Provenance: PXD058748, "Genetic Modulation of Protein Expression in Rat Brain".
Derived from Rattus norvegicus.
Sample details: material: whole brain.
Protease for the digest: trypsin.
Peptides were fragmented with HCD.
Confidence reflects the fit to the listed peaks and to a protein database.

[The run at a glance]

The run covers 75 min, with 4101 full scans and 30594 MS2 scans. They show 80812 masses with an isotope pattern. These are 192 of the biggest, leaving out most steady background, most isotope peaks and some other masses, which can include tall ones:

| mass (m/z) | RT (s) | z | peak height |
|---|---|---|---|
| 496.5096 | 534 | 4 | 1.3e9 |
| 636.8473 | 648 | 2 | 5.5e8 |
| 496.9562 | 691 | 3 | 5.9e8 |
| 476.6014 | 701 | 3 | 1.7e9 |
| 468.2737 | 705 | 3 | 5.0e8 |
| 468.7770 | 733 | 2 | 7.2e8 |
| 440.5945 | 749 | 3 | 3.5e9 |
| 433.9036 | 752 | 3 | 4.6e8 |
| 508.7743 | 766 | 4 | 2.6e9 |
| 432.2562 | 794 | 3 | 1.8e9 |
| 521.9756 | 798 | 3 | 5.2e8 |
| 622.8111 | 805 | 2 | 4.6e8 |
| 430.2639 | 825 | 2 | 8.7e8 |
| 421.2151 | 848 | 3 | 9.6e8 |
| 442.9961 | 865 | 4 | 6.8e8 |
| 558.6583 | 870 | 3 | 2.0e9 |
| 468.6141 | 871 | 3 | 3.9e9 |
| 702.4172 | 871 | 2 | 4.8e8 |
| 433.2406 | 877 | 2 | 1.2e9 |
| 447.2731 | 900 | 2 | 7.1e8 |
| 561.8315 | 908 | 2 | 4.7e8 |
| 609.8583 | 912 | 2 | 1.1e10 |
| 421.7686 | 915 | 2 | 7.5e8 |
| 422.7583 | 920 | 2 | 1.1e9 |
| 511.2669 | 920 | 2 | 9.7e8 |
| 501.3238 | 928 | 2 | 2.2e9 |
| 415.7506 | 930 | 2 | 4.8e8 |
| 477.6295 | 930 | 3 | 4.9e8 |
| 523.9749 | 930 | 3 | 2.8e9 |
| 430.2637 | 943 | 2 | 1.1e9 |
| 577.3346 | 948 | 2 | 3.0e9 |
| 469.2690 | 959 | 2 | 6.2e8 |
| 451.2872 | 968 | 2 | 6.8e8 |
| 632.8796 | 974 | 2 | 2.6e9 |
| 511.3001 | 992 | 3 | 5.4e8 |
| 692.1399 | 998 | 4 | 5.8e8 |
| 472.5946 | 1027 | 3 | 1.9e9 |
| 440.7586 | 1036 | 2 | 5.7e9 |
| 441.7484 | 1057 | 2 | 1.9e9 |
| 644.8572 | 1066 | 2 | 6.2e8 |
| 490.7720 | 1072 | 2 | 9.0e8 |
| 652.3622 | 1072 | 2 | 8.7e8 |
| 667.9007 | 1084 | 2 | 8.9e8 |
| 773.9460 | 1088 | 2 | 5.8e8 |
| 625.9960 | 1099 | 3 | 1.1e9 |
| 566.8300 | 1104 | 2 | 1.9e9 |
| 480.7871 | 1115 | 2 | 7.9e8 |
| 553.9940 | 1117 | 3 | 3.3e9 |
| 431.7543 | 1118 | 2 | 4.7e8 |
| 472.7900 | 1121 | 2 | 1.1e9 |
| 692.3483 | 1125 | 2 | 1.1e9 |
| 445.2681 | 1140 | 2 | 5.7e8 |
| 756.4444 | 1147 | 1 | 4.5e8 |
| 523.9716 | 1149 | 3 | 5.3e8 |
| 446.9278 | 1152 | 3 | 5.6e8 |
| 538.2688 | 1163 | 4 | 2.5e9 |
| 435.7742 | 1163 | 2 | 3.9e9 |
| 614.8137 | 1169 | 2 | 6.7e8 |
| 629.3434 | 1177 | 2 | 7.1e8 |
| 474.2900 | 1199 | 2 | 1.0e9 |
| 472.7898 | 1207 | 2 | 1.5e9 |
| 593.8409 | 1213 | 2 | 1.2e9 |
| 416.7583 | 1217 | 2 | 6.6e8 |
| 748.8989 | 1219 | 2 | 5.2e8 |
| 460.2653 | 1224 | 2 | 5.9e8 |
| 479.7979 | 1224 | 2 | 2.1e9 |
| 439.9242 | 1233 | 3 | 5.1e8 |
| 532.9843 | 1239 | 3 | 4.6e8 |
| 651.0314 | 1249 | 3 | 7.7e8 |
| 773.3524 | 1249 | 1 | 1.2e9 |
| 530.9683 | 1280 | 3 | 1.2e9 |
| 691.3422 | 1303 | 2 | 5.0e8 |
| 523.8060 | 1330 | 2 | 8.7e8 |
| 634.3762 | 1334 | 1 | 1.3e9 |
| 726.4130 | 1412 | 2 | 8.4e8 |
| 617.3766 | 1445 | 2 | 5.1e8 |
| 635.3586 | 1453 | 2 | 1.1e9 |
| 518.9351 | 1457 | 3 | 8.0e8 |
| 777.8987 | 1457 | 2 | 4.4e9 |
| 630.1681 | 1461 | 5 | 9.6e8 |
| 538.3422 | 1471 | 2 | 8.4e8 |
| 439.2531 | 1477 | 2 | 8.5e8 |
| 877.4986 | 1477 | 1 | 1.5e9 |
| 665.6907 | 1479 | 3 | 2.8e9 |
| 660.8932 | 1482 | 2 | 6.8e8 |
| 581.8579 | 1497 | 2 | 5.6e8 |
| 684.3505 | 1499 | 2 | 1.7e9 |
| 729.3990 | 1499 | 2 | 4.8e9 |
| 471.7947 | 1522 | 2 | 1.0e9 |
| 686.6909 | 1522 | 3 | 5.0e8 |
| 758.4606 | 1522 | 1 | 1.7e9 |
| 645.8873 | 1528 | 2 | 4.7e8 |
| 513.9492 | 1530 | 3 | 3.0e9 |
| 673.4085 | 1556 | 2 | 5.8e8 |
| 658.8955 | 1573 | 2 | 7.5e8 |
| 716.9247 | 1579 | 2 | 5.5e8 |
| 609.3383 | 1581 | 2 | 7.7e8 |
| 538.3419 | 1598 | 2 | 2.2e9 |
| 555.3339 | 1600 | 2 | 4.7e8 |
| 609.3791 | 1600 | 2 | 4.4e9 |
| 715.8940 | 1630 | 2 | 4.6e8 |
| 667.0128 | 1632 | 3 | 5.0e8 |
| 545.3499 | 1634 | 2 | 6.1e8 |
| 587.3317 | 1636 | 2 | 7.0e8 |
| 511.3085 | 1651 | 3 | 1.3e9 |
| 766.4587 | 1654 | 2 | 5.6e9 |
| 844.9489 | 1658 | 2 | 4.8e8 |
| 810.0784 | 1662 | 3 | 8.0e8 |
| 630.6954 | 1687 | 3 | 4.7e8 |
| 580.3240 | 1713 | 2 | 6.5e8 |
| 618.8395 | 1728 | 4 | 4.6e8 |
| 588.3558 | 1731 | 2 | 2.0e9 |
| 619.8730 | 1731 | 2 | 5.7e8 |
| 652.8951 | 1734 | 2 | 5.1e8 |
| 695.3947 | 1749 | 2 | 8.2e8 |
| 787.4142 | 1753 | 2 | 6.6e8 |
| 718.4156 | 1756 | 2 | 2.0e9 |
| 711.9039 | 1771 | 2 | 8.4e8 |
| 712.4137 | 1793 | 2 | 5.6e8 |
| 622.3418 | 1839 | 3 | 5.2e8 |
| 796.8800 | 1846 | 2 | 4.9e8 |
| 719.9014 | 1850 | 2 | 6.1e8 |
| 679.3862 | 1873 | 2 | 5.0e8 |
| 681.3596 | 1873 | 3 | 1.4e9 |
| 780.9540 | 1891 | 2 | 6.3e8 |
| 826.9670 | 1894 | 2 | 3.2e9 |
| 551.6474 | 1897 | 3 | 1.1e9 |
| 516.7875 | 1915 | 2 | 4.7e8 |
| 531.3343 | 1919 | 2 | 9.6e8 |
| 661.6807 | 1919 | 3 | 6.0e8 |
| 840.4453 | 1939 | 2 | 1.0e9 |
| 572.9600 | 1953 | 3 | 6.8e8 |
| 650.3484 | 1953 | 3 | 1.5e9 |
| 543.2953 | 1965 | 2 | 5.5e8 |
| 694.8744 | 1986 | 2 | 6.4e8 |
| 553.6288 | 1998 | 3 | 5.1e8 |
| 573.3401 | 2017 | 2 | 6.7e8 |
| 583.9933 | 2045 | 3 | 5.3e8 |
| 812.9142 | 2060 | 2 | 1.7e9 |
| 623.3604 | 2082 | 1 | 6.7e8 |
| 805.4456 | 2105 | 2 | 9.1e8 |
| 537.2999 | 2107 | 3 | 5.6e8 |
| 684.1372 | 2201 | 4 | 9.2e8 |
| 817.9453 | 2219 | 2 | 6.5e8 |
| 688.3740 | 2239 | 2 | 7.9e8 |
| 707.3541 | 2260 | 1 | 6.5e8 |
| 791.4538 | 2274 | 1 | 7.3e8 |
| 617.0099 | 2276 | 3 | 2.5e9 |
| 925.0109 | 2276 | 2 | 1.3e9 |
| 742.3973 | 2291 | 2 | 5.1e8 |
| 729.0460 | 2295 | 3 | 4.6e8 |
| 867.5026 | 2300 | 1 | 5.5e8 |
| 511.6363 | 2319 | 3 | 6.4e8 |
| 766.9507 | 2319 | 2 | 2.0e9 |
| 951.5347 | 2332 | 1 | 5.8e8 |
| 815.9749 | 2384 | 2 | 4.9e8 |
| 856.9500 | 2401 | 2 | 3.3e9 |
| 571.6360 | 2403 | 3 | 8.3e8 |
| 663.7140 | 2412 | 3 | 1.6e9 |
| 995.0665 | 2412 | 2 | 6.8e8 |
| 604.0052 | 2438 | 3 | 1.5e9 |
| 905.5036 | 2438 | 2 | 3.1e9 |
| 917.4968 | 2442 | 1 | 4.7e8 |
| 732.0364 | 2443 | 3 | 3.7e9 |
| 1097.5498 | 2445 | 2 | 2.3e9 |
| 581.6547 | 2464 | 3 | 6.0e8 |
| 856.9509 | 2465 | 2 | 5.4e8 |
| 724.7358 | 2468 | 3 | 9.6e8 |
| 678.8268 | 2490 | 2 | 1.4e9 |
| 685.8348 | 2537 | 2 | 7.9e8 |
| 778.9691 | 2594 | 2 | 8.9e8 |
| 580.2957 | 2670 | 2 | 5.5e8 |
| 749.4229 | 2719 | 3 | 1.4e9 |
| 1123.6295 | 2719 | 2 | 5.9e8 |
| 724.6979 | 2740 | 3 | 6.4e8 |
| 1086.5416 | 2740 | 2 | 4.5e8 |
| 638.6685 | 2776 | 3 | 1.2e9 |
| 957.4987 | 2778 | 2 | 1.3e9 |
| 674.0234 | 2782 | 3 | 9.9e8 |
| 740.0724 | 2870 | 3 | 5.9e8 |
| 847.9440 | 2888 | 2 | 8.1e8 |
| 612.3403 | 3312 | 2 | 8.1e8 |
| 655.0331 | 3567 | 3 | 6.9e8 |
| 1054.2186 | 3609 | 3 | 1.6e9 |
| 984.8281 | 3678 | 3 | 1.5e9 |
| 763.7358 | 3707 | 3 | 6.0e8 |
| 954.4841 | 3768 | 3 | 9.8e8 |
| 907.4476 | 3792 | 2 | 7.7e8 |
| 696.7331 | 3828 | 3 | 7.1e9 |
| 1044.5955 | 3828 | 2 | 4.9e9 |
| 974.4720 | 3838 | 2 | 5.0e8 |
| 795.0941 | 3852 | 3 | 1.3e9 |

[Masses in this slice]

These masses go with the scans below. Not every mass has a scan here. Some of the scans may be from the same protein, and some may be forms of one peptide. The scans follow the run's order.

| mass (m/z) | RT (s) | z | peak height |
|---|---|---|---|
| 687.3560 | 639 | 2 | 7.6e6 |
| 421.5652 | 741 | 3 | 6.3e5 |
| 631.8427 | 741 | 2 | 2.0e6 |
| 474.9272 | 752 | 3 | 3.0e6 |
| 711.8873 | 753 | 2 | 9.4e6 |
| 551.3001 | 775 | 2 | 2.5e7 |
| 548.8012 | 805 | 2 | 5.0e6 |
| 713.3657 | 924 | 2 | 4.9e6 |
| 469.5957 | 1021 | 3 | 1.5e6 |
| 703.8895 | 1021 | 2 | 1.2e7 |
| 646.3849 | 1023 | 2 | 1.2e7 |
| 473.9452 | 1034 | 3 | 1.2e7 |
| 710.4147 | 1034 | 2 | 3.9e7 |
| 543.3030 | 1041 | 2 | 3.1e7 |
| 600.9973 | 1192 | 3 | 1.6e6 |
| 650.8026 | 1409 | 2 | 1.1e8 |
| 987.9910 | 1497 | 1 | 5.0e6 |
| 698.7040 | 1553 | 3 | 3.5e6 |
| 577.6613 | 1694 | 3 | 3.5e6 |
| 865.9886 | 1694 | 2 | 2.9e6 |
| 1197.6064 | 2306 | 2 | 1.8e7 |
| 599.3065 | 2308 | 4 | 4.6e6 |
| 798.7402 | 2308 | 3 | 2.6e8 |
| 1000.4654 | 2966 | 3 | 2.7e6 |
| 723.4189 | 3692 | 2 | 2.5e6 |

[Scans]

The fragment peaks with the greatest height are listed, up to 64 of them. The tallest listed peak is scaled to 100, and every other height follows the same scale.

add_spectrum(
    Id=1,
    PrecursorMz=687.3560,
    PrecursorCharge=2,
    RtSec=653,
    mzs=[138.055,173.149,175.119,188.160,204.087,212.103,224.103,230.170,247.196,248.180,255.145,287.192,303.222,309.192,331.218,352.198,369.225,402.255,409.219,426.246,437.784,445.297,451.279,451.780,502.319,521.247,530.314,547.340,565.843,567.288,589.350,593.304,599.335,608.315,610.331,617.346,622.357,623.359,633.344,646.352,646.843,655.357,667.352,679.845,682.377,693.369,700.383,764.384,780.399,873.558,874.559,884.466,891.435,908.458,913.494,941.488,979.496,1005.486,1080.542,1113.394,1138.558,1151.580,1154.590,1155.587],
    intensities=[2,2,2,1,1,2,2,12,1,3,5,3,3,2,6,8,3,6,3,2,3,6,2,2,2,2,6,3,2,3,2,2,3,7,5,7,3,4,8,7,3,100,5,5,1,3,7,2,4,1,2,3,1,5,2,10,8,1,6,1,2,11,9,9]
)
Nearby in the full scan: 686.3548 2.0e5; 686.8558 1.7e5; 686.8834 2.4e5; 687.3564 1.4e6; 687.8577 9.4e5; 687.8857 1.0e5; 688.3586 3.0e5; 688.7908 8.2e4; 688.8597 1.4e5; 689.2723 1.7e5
Match: (tmt)-TAQSM(ox)PSGPPR [99%]
Fragment annotation: 175.119: y1, 369.225: y3, 426.246: y4, 610.331: y6, 331.218: b1, 402.255: b2, 530.314: b3, 617.346: b4, 764.384: b5, 1005.486: b8, 255.145: y2-NH3, 352.198: y3-NH3, 409.219: y4-NH3, 593.304: y6-NH3, 693.369: y7-CH4SO, 780.399: y8-CH4SO, 908.458: y9-CH4SO, 979.496: y10-CH4SO, 599.335: b4-H2O, 700.383: b5-CH4SO, 884.466: b7-CH4SO, 941.488: b8-CH4SO, 303.222: a1, 502.319: a3, 589.350: a4, 655.357: precursor-CH4SO^2+, 230.170: whole tag

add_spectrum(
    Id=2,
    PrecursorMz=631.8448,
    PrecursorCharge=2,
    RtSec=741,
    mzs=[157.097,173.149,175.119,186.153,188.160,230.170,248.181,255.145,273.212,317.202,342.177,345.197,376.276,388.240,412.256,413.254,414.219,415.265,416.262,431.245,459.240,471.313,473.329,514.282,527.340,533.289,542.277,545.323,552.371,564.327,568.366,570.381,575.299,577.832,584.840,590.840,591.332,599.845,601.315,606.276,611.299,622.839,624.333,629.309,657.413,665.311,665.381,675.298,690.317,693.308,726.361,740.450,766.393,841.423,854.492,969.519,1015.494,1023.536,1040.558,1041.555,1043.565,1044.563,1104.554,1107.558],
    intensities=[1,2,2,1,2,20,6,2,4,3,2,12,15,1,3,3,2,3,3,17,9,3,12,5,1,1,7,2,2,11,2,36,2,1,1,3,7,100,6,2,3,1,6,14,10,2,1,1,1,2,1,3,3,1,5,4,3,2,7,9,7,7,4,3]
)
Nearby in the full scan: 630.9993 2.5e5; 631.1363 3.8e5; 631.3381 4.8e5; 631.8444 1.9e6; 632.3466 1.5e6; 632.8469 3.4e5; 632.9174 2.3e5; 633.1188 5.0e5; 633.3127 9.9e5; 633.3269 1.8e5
Match: (tmt)-DNM(ox)SPPK(tmt) [99%]
Fragment annotation: 376.276: y1, 473.329: y2, 570.381: y3, 657.413: y4, 345.197: b1, 459.240: b2, 606.276: b3, 693.308: b4, 552.371: y3-H2O, 740.450: y5-CH4SO, 854.492: y6-CH4SO, 542.277: b3-CH4SO, 629.309: b4-CH4SO, 675.298: b4-H2O, 726.361: b5-CH4SO, 317.202: a1, 431.245: a2, 665.311: a4, 599.845: precursor-CH4SO^2+, 622.839: precursor-H2O^2+, 230.170: whole tag

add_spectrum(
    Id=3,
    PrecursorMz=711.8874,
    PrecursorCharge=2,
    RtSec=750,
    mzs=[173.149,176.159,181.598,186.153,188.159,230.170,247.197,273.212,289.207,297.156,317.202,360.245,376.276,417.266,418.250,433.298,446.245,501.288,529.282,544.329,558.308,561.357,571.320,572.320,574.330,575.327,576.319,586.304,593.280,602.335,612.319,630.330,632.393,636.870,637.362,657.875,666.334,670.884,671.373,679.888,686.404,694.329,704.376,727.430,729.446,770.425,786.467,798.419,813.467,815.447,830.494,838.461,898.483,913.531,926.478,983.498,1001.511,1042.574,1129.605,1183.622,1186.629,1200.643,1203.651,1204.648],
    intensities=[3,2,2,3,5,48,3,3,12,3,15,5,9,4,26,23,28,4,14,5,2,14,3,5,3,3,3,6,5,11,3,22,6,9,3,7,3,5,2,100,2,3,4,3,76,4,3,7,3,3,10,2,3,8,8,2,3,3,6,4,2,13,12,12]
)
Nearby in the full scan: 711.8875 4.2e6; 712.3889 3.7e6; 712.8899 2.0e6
Match: (tmt)-SEM(ox)TPAQGK(tmt) [99%]
Fragment annotation: 376.276: y1, 433.298: y2, 561.357: y3, 632.393: y4, 729.446: y5, 830.494: y6, 317.202: b1, 446.245: b2, 593.280: b3, 694.329: b4, 544.329: y3-NH3, 813.467: y6-NH3, 913.531: y7-CH4SO, 1042.574: y8-CH4SO, 529.282: b3-CH4SO, 630.330: b4-CH4SO, 798.419: b6-CH4SO, 926.478: b7-CH4SO, 983.498: b8-CH4SO, 289.207: a1, 418.250: a2, 666.334: a4, 679.888: precursor-CH4SO^2+, 297.156: internal PAQ, 230.170: whole tag

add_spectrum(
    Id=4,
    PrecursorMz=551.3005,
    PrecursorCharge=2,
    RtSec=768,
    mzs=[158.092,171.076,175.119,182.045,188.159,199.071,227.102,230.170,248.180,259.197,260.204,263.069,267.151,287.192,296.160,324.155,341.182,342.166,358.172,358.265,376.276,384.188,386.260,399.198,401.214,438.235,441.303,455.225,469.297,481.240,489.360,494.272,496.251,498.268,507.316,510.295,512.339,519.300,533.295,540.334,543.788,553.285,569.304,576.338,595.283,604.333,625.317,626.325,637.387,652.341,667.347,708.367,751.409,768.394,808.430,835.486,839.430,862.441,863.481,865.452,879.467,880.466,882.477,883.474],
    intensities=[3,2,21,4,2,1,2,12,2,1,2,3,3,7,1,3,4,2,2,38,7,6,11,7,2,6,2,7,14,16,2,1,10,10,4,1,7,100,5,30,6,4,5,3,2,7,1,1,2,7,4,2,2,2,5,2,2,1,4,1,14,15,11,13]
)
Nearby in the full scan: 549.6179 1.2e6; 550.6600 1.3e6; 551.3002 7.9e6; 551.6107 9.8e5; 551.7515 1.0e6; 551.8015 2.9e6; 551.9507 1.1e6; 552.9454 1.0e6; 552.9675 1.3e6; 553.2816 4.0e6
Match: (tmt)-GVM(ox)APPER [99%]
Fragment annotation: 175.119: y1, 401.214: y3, 498.268: y4, 569.304: y5, 287.192: b1, 386.260: b2, 533.295: b3, 604.333: b4, 158.092: y1-NH3, 384.188: y3-NH3, 481.240: y4-NH3, 652.341: y6-CH4SO, 751.409: y7-CH4SO, 399.198: y7-H2O^2+, 469.297: b3-CH4SO, 540.334: b4-CH4SO, 637.387: b5-CH4SO, 863.481: b7-CH4SO, 259.197: a1, 358.265: a2, 576.338: a4, 519.300: precursor-CH4SO^2+, 324.155: internal PPE, 230.170: whole tag

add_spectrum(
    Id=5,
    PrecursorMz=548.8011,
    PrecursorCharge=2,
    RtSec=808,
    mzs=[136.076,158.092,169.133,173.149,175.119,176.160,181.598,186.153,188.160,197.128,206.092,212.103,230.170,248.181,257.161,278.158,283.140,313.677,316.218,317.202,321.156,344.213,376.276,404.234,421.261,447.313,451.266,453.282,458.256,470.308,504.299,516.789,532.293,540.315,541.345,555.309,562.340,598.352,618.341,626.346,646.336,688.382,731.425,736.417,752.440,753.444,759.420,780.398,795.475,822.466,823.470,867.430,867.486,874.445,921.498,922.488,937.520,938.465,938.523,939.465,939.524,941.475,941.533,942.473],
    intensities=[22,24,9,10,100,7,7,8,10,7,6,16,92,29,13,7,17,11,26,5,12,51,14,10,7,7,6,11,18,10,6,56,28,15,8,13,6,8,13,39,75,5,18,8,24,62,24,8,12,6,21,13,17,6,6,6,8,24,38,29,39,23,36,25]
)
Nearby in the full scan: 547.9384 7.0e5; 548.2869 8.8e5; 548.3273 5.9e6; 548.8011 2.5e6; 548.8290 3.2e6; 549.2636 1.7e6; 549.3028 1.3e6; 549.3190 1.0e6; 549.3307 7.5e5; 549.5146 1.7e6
Match: (tmt)-SSQNLYR [99%]
Fragment annotation: 175.119: y1, 451.266: y3, 780.398: y6, 317.202: b1, 404.234: b2, 532.293: b3, 646.336: b4, 759.420: b5, 922.488: b6, 158.092: y1-NH3, 321.156: y2-NH3, 504.299: a3, 618.341: a4, 731.425: a5, 136.076: imm(Y), 230.170: whole tag

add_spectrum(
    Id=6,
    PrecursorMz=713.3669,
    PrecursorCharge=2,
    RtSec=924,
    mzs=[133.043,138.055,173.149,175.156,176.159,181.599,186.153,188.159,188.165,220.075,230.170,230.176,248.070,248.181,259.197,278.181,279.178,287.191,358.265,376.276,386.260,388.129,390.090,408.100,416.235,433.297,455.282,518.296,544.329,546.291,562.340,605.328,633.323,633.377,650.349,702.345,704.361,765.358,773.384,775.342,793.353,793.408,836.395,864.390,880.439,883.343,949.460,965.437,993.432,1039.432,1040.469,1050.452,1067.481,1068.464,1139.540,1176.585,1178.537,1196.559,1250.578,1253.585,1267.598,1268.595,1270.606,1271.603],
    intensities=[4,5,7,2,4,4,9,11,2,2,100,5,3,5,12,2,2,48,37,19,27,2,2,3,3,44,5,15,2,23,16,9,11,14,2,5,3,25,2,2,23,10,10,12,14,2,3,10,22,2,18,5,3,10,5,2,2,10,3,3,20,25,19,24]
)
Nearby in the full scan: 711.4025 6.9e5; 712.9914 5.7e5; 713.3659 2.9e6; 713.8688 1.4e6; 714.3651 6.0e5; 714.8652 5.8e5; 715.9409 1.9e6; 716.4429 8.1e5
Match: (tmt)-GVC(cam)SC(cam)AEGK(tmt) [99%]
Fragment annotation: 376.276: y1, 433.297: y2, 562.340: y3, 633.377: y4, 793.408: y5, 880.439: y6, 1040.469: y7, 1139.540: y8, 287.191: b1, 386.260: b2, 546.291: b3, 633.323: b4, 793.353: b5, 864.390: b6, 993.432: b7, 1050.452: b8, 544.329: y3-H2O, 775.342: b5-H2O, 259.197: a1, 358.265: a2, 518.296: a3, 605.328: a4, 765.358: a5, 836.395: a6, 965.437: a7, 704.361: precursor-H2O^2+, 220.075: internal C(cam)S-CO, 248.070: internal C(cam)S, 390.090: internal C(cam)SC(cam)-H2O, 408.100: internal C(cam)SC(cam), 133.043: imm(C(cam)), 230.170: whole tag

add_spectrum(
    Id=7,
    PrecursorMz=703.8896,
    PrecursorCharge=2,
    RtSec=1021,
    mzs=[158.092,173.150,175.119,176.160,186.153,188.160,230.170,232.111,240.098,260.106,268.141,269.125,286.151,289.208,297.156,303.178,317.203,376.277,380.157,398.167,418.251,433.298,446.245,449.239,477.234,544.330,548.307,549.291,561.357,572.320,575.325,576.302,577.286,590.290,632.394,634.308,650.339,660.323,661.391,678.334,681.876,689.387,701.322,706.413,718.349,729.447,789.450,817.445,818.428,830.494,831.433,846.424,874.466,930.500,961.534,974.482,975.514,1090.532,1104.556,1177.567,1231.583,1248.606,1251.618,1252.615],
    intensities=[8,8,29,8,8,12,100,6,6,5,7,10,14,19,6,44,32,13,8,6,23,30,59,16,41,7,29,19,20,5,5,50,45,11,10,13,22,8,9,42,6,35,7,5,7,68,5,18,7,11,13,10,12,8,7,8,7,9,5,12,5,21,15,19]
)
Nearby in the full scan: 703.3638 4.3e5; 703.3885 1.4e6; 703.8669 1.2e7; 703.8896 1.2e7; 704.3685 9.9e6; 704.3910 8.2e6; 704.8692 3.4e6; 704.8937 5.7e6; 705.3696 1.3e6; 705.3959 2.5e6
Against scan 3, the neutral mass is about 16.00 Da lighter. Shared peaks include scan 3's b1, b2, y1, y2, y3, y4, y5 and y6. Moved by the same mass: scan 3's b3 to 577.286, b4 to 678.334.
Match: (tmt)-SEMTPAQGK(tmt) [99%]
Fragment annotation: 376.277: y1, 433.298: y2, 561.357: y3, 632.394: y4, 729.447: y5, 830.494: y6, 961.534: y7, 317.203: b1, 446.245: b2, 577.286: b3, 678.334: b4, 846.424: b6, 974.482: b7, 544.330: y3-NH3, 660.323: b4-H2O, 289.208: a1, 418.251: a2, 549.291: a3, 650.339: a4, 818.428: a6, 297.156: internal PAQ, 230.170: whole tag

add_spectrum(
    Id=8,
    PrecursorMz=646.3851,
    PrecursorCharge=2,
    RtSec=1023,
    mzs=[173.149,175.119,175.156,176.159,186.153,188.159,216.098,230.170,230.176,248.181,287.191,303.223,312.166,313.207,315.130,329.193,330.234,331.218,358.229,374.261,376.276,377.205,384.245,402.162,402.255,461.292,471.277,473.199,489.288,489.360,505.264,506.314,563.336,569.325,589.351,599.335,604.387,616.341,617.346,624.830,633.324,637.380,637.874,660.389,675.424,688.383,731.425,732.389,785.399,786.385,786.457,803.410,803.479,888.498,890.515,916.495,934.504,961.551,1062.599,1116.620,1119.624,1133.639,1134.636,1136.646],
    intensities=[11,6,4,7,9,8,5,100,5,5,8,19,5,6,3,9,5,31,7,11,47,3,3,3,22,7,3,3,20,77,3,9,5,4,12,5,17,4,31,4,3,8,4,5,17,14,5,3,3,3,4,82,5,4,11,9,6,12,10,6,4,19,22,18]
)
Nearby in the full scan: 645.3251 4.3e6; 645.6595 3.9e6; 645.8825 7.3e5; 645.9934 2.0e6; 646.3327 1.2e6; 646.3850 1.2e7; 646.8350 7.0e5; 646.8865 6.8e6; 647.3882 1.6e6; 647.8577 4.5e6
Match: (tmt)-TASQADIK(tmt) [99%]
Fragment annotation: 376.276: y1, 489.360: y2, 604.387: y3, 675.424: y4, 803.479: y5, 890.515: y6, 961.551: y7, 331.218: b1, 402.255: b2, 489.288: b3, 617.346: b4, 688.383: b5, 803.410: b6, 916.495: b7, 786.457: y5-NH3, 384.245: b2-H2O, 471.277: b3-H2O, 599.335: b4-H2O, 785.399: b6-H2O, 786.385: b6-NH3, 303.223: a1, 374.261: a2, 461.292: a3, 589.351: a4, 660.389: a5, 888.498: a7, 637.380: precursor-H2O^2+, 637.874: precursor-NH3^2+, 216.098: internal SQ, 315.130: internal QAD, 402.162: internal SQAD, 230.170: whole tag

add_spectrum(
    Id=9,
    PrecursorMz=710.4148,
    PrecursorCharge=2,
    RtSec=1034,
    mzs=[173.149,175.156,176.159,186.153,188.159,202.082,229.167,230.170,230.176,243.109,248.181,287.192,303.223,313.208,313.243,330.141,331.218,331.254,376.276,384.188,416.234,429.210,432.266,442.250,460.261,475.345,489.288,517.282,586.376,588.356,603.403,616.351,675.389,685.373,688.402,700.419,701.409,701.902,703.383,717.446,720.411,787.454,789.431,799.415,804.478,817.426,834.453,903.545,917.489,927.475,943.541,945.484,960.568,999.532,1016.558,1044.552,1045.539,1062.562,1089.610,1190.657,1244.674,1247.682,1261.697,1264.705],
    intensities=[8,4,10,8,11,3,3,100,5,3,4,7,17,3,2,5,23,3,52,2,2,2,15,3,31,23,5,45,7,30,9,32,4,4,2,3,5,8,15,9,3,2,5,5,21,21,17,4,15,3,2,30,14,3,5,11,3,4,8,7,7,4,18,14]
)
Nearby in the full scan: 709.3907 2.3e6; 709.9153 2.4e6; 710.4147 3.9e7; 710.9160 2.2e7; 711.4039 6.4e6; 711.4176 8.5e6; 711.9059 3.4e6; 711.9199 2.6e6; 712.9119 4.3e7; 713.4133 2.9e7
Match: (tmt)-TEGVSNQVK(tmt) [99%]
Fragment annotation: 376.276: y1, 475.345: y2, 603.403: y3, 717.446: y4, 804.478: y5, 903.545: y6, 960.568: y7, 1089.610: y8, 331.218: b1, 460.261: b2, 517.282: b3, 616.351: b4, 703.383: b5, 817.426: b6, 945.484: b7, 1044.552: b8, 586.376: y3-NH3, 700.419: y4-NH3, 787.454: y5-NH3, 943.541: y7-NH3, 442.250: b2-H2O, 685.373: b5-H2O, 799.415: b6-H2O, 927.475: b7-H2O, 303.223: a1, 432.266: a2, 489.288: a3, 588.356: a4, 675.389: a5, 789.431: a6, 917.489: a7, 1016.558: a8, 701.409: precursor-H2O^2+, 701.902: precursor-NH3^2+, 202.082: internal SN, 243.109: internal NQ, 330.141: internal SNQ, 429.210: internal VSNQ, 230.170: whole tag

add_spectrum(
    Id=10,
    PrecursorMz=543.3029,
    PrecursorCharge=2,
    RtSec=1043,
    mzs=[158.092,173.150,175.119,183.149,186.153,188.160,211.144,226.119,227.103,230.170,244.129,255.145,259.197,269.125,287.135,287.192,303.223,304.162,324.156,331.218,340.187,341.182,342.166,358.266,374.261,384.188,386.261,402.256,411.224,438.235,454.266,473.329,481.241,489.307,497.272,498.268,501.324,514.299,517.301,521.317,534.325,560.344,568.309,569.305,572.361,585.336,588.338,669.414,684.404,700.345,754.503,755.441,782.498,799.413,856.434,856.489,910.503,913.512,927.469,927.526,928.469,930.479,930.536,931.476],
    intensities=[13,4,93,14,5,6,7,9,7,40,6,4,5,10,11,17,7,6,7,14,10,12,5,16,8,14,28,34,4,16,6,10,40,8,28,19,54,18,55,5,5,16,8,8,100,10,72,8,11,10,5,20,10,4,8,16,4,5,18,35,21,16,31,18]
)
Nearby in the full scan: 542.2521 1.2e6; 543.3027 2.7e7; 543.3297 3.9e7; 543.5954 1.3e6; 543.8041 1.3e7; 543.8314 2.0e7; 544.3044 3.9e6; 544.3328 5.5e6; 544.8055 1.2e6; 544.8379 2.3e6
Compared with scan 4, this peptide measures about 16.00 Da lighter. The peaks in common include that scan's b1, b2, y1, y4 and y5. Shifted by that mass: scan 4's b3 to 517.301, b4 to 588.338.
Match: (tmt)-GVMAPPER [99%]
Fragment annotation: 175.119: y1, 304.162: y2, 498.268: y4, 569.305: y5, 700.345: y6, 799.413: y7, 287.192: b1, 386.261: b2, 517.301: b3, 588.338: b4, 158.092: y1-NH3, 287.135: y2-NH3, 384.188: y3-NH3, 481.241: y4-NH3, 342.166: y6-NH3^2+, 259.197: a1, 358.266: a2, 489.307: a3, 560.344: a4, 324.156: internal PPE, 230.170: whole tag
Further peaks fit a co-eluting peptide: (tmt)-TAVAPIER [z=2] - 402.256: b2, 501.324: b3, 514.299: y4, 572.361: b4, 585.336: y5, 669.414: b5, 684.404: y6, 755.441: y7, 782.498: b6

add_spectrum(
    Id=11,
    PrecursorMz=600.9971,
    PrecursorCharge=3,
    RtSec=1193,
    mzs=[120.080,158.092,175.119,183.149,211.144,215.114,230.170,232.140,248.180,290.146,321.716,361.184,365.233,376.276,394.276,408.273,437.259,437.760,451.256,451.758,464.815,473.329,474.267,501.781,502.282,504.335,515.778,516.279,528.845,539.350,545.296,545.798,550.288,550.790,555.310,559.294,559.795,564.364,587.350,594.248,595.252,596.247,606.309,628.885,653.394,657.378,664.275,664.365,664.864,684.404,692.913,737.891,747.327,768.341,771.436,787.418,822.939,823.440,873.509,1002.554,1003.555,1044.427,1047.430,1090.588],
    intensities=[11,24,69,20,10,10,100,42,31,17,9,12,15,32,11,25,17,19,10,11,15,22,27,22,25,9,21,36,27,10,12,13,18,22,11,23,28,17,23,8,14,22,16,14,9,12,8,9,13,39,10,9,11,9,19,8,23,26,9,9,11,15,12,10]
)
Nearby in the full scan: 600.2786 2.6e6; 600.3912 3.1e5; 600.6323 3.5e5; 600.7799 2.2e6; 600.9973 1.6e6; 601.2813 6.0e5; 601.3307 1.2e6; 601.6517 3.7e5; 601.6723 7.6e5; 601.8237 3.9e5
Match: (tmt)-RVAGGSGSESPLLEGR [99%]
Fragment annotation: 175.119: y1, 232.140: y2, 361.184: y3, 474.267: y4, 587.350: y5, 684.404: y6, 771.436: y7, 451.256: b8^2+, 515.778: b9^2+, 559.294: b10^2+, 664.365: b12^2+, 158.092: y1-NH3, 215.114: y2-NH3, 539.350: b3-NH3, 653.394: b5-NH3, 550.288: b10-H2O^2+, 230.170: whole tag, 451.758: b8^2+ 13C, 550.790: b10-H2O^2+ 13C, 559.795: b10^2+ 13C, 664.864: b12^2+ 13C

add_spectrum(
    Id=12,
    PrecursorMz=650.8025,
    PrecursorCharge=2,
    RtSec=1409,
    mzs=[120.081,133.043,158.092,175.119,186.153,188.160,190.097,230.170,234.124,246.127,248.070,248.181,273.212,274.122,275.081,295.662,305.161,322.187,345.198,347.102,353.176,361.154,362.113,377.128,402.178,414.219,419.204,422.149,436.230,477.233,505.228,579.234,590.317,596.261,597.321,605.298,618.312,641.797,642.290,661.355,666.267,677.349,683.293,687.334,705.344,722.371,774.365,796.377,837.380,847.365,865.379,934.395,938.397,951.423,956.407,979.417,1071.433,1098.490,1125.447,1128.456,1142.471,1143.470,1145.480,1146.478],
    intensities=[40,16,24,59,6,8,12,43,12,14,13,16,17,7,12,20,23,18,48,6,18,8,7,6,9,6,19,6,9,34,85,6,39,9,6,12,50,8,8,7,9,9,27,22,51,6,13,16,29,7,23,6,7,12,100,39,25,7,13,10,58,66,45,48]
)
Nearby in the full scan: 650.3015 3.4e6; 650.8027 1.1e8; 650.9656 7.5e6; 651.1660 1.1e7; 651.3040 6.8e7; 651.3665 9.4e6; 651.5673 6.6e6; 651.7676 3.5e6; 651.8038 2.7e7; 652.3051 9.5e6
Match: (tmt)-DC(cam)ISC(cam)NFR [99%]
Fragment annotation: 175.119: y1, 322.187: y2, 436.230: y3, 596.261: y4, 683.293: y5, 796.377: y6, 956.407: y7, 345.198: b1, 505.228: b2, 618.312: b3, 705.344: b4, 865.379: b5, 979.417: b6, 158.092: y1-NH3, 305.161: y2-NH3, 419.204: y3-NH3, 579.234: y4-NH3, 666.267: y5-NH3, 938.397: y7-H2O, 687.334: b4-H2O, 847.365: b5-H2O, 477.233: a2, 590.317: a3, 677.349: a4, 837.380: a5, 951.423: a6, 641.797: precursor-H2O^2+, 642.290: precursor-NH3^2+, 246.127: internal C(cam)I-CO, 248.070: internal SC(cam), 274.122: internal C(cam)I, 275.081: internal C(cam)N, 361.154: internal C(cam)IS, 362.113: internal SC(cam)N, 422.149: internal C(cam)NF, 120.081: imm(F), 133.043: imm(C(cam)), 230.170: whole tag

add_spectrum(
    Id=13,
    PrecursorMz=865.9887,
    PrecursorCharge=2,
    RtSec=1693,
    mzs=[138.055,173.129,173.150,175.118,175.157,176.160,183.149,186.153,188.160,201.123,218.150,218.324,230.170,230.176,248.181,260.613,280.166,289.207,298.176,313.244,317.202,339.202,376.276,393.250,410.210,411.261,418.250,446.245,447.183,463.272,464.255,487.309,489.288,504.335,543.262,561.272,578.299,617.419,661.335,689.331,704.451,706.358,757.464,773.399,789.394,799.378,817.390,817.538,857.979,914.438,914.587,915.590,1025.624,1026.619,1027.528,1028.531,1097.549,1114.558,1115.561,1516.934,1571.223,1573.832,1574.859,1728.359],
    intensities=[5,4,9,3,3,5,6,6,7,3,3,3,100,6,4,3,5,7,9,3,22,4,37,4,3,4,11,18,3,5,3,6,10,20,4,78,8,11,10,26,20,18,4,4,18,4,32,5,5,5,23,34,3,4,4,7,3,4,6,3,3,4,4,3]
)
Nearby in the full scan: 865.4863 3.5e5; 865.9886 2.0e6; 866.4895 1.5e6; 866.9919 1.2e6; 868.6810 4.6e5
Match: (tmt)-SEDQQPLSLQK(tmt) [99%]
Fragment annotation: 376.276: y1, 504.335: y2, 617.419: y3, 704.451: y4, 817.538: y5, 914.587: y6, 317.202: b1, 446.245: b2, 561.272: b3, 689.331: b4, 817.390: b5, 914.438: b6, 1027.528: b7, 1114.558: b8, 487.309: y2-NH3, 1025.624: y7-NH3, 543.262: b3-H2O, 799.378: b5-H2O, 289.207: a1, 418.250: a2, 661.335: a4, 789.394: a5, 173.129: internal LS-CO, 201.123: internal LS, 280.166: internal PLS-H2O, 298.176: internal PLS, 339.202: internal QPL, 411.261: internal PLSL, 230.170: whole tag, 1026.619: y7-NH3 13C

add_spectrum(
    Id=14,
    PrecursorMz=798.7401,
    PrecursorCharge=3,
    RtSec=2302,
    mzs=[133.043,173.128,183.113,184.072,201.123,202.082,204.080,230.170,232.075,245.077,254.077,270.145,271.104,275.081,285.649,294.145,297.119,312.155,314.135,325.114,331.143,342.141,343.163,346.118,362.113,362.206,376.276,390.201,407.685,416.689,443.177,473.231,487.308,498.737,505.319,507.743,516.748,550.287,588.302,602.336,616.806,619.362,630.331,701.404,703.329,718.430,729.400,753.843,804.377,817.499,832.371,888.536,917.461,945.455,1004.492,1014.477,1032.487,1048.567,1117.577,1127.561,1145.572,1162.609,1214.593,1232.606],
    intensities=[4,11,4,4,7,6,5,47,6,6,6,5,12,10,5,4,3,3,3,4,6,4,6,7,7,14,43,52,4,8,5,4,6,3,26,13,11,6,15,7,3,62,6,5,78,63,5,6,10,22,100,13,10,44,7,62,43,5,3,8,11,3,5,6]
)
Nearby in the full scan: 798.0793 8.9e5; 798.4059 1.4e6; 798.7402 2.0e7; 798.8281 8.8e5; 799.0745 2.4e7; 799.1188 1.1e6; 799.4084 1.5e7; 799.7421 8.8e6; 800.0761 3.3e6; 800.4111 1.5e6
Match: (tmt)-C(cam)PTDELSLSNC(cam)AVVNEK(tmt) [99%]
Fragment annotation: 376.276: y1, 505.319: y2, 619.362: y3, 718.430: y4, 817.499: y5, 888.536: y6, 1048.567: y7, 1162.609: y8, 390.201: b1, 588.302: b3, 703.329: b4, 832.371: b5, 945.455: b6, 1032.487: b7, 1145.572: b8, 1232.606: b9, 487.308: y2-H2O, 602.336: y3-NH3, 701.404: y4-NH3, 616.806: y9-NH3^2+, 1014.477: b7-H2O, 1127.561: b8-H2O, 1214.593: b9-H2O, 362.206: a1, 804.377: a5, 917.461: a6, 1004.492: a7, 1117.577: a8, 173.128: internal LS-CO, 183.113: internal LS-H2O, 184.072: internal SN-H2O, 201.123: internal LS, 202.082: internal SN, 204.080: internal C(cam)A-CO, 232.075: internal C(cam)A, 245.077: internal DE, 275.081: internal NC(cam), 314.135: internal PTD, 331.143: internal C(cam)AV, 343.163: internal VNE, 346.118: internal NC(cam)A, 362.113: internal SNC(cam), 443.177: internal PTDE, 133.043: imm(C(cam)), 230.170: whole tag

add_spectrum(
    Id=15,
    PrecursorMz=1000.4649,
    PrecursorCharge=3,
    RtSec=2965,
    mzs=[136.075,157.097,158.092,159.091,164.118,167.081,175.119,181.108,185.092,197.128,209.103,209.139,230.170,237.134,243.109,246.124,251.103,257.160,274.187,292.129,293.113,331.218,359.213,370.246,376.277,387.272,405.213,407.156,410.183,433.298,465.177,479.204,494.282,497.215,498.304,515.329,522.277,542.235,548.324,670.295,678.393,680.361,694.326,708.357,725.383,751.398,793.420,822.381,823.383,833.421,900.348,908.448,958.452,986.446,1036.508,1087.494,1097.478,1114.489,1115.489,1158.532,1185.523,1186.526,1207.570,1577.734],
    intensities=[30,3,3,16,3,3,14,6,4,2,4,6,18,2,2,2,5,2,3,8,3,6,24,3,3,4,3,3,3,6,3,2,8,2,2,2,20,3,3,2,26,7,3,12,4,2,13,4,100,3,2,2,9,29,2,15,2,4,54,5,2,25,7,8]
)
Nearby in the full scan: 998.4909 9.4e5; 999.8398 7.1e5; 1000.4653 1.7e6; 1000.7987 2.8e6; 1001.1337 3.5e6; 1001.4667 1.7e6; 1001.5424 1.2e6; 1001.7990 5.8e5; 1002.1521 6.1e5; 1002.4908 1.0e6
Match: (tmt)-EYWDYEAHVPSWGNQDDYQLVR [99%]
Fragment annotation: 175.119: y1, 274.187: y2, 387.272: y3, 515.329: y4, 678.393: y5, 793.420: y6, 908.448: y7, 1036.508: y8, 1207.570: y10, 1577.734: y13, 359.213: b1, 522.277: b2, 708.357: b3, 823.383: b4, 986.446: b5, 1115.489: b6, 1186.526: b7, 158.092: y1-NH3, 257.160: y2-NH3, 370.246: y3-NH3, 498.304: y4-NH3, 1097.478: b6-H2O, 331.218: a1, 494.282: a2, 680.361: a3, 958.452: a5, 1087.494: a6, 1158.532: a7, 157.097: internal PS-CO, 167.081: internal PS-H2O, 181.108: internal AH-CO, 185.092: internal PS, 197.128: internal VP, 209.103: internal AH, 209.139: internal HV-CO, 237.134: internal HV, 243.109: internal NQ, 292.129: internal YQ, 293.113: internal YE, 405.213: internal YQL, 407.156: internal DYQ, 465.177: internal YWD, 542.235: internal PSWGN, 670.295: internal PSWGNQ, 136.075: imm(Y), 159.091: imm(W), 230.170: whole tag

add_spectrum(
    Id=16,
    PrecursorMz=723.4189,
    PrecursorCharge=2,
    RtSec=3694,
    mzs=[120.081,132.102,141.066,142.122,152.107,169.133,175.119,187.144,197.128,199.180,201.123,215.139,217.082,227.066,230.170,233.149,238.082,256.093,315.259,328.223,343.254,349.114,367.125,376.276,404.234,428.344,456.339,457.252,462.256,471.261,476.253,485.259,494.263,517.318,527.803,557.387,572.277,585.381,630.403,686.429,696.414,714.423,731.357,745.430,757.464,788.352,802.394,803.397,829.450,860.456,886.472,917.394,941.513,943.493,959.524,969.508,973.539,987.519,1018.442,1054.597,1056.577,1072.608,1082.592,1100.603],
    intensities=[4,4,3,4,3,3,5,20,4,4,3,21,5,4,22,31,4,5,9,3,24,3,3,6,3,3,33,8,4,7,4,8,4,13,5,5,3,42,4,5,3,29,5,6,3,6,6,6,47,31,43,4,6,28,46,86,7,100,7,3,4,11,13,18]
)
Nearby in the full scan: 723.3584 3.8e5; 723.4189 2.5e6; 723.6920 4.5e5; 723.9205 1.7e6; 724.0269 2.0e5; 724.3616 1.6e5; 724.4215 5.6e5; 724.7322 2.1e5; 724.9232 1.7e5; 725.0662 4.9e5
Match: (tmt)-LLEEDGTIITL [99%]
Fragment annotation: 132.102: y1, 233.149: y2, 343.254: b1, 456.339: b2, 585.381: b3, 714.423: b4, 829.450: b5, 886.472: b6, 987.519: b7, 1100.603: b8, 215.139: y2-H2O, 328.223: y3-H2O, 696.414: b4-H2O, 969.508: b7-H2O, 1082.592: b8-H2O, 315.259: a1, 428.344: a2, 557.387: a3, 686.429: a4, 959.524: a7, 1072.608: a8, 230.170: whole tag
Further peaks fit a co-eluting peptide: (tmt)-SSLLDDLLTESEDM(ox)AQR [z=3] - 175.119: y1, 404.234: b2, 517.318: b3, 630.403: b4, 745.430: b5, 860.456: b6, 973.539: b7

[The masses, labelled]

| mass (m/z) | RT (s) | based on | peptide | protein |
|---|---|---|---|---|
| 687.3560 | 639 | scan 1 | (tmt)-TAQSM(ox)PSGPPR | a variant or close relative of Ptprd |
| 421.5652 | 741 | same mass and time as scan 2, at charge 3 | (tmt)-DNM(ox)SPPK(tmt) | Cracdl |
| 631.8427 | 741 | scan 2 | (tmt)-DNM(ox)SPPK(tmt) | Cracdl |
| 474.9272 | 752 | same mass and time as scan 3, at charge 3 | (tmt)-SEM(ox)TPAQGK(tmt) | Rrbp1 |
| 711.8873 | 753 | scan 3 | (tmt)-SEM(ox)TPAQGK(tmt) | Rrbp1 |
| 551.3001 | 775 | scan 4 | (tmt)-GVM(ox)APPER | Cracdl |
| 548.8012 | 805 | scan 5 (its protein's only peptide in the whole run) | (tmt)-SSQNLYR | Rabl3 (rests on one peptide) |
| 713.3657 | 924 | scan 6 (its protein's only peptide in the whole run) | (tmt)-GVC(cam)SC(cam)AEGK(tmt) | Dnmt1 (rests on one peptide) |
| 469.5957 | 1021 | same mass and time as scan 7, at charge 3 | (tmt)-SEMTPAQGK(tmt) | Rrbp1 |
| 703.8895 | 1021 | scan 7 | (tmt)-SEMTPAQGK(tmt) | Rrbp1 |
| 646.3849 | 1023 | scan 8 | (tmt)-TASQADIK(tmt) | Dnajc16 |
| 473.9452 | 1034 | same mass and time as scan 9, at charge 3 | (tmt)-TEGVSNQVK(tmt) | Rrbp1 |
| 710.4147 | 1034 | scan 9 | (tmt)-TEGVSNQVK(tmt) | Rrbp1 |
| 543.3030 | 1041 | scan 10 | (tmt)-GVMAPPER | Cracdl |
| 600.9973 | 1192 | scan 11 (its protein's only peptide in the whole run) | (tmt)-RVAGGSGSESPLLEGR | Ptdss2 (rests on one peptide) |
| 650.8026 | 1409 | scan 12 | (tmt)-DC(cam)ISC(cam)NFR | Dpp10 |
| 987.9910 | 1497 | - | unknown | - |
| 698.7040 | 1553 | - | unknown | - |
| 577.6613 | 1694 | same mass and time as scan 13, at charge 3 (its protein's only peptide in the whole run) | (tmt)-SEDQQPLSLQK(tmt) | Ksr2 (rests on one peptide) |
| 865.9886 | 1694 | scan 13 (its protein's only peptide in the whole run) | (tmt)-SEDQQPLSLQK(tmt) | Ksr2 (rests on one peptide) |
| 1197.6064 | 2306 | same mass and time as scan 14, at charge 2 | (tmt)-C(cam)PTDELSLSNC(cam)AVVNEK(tmt) | Nsf |
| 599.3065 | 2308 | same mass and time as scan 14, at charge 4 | (tmt)-C(cam)PTDELSLSNC(cam)AVVNEK(tmt) | Nsf |
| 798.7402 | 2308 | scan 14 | (tmt)-C(cam)PTDELSLSNC(cam)AVVNEK(tmt) | Nsf |
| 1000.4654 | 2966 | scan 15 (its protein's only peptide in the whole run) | (tmt)-EYWDYEAHVPSWGNQDDYQLVR | Csnk2a2 (rests on one peptide) |
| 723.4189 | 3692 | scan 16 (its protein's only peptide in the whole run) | (tmt)-LLEEDGTIITL | Pard6b (rests on one peptide) |

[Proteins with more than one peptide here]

- Scans 2, 4 and 10: 2 peptides of CRACD like (Cracdl, A0A8I6AQQ3). These scans cover residues 482-489 and 496-502 of its 1160 residues.
- Scans 3, 7 and 9: 2 peptides of Ribosome-binding protein 1 (Rrbp1, F1M853). These scans cover residues 602-610 and 652-660 of its 1453 residues.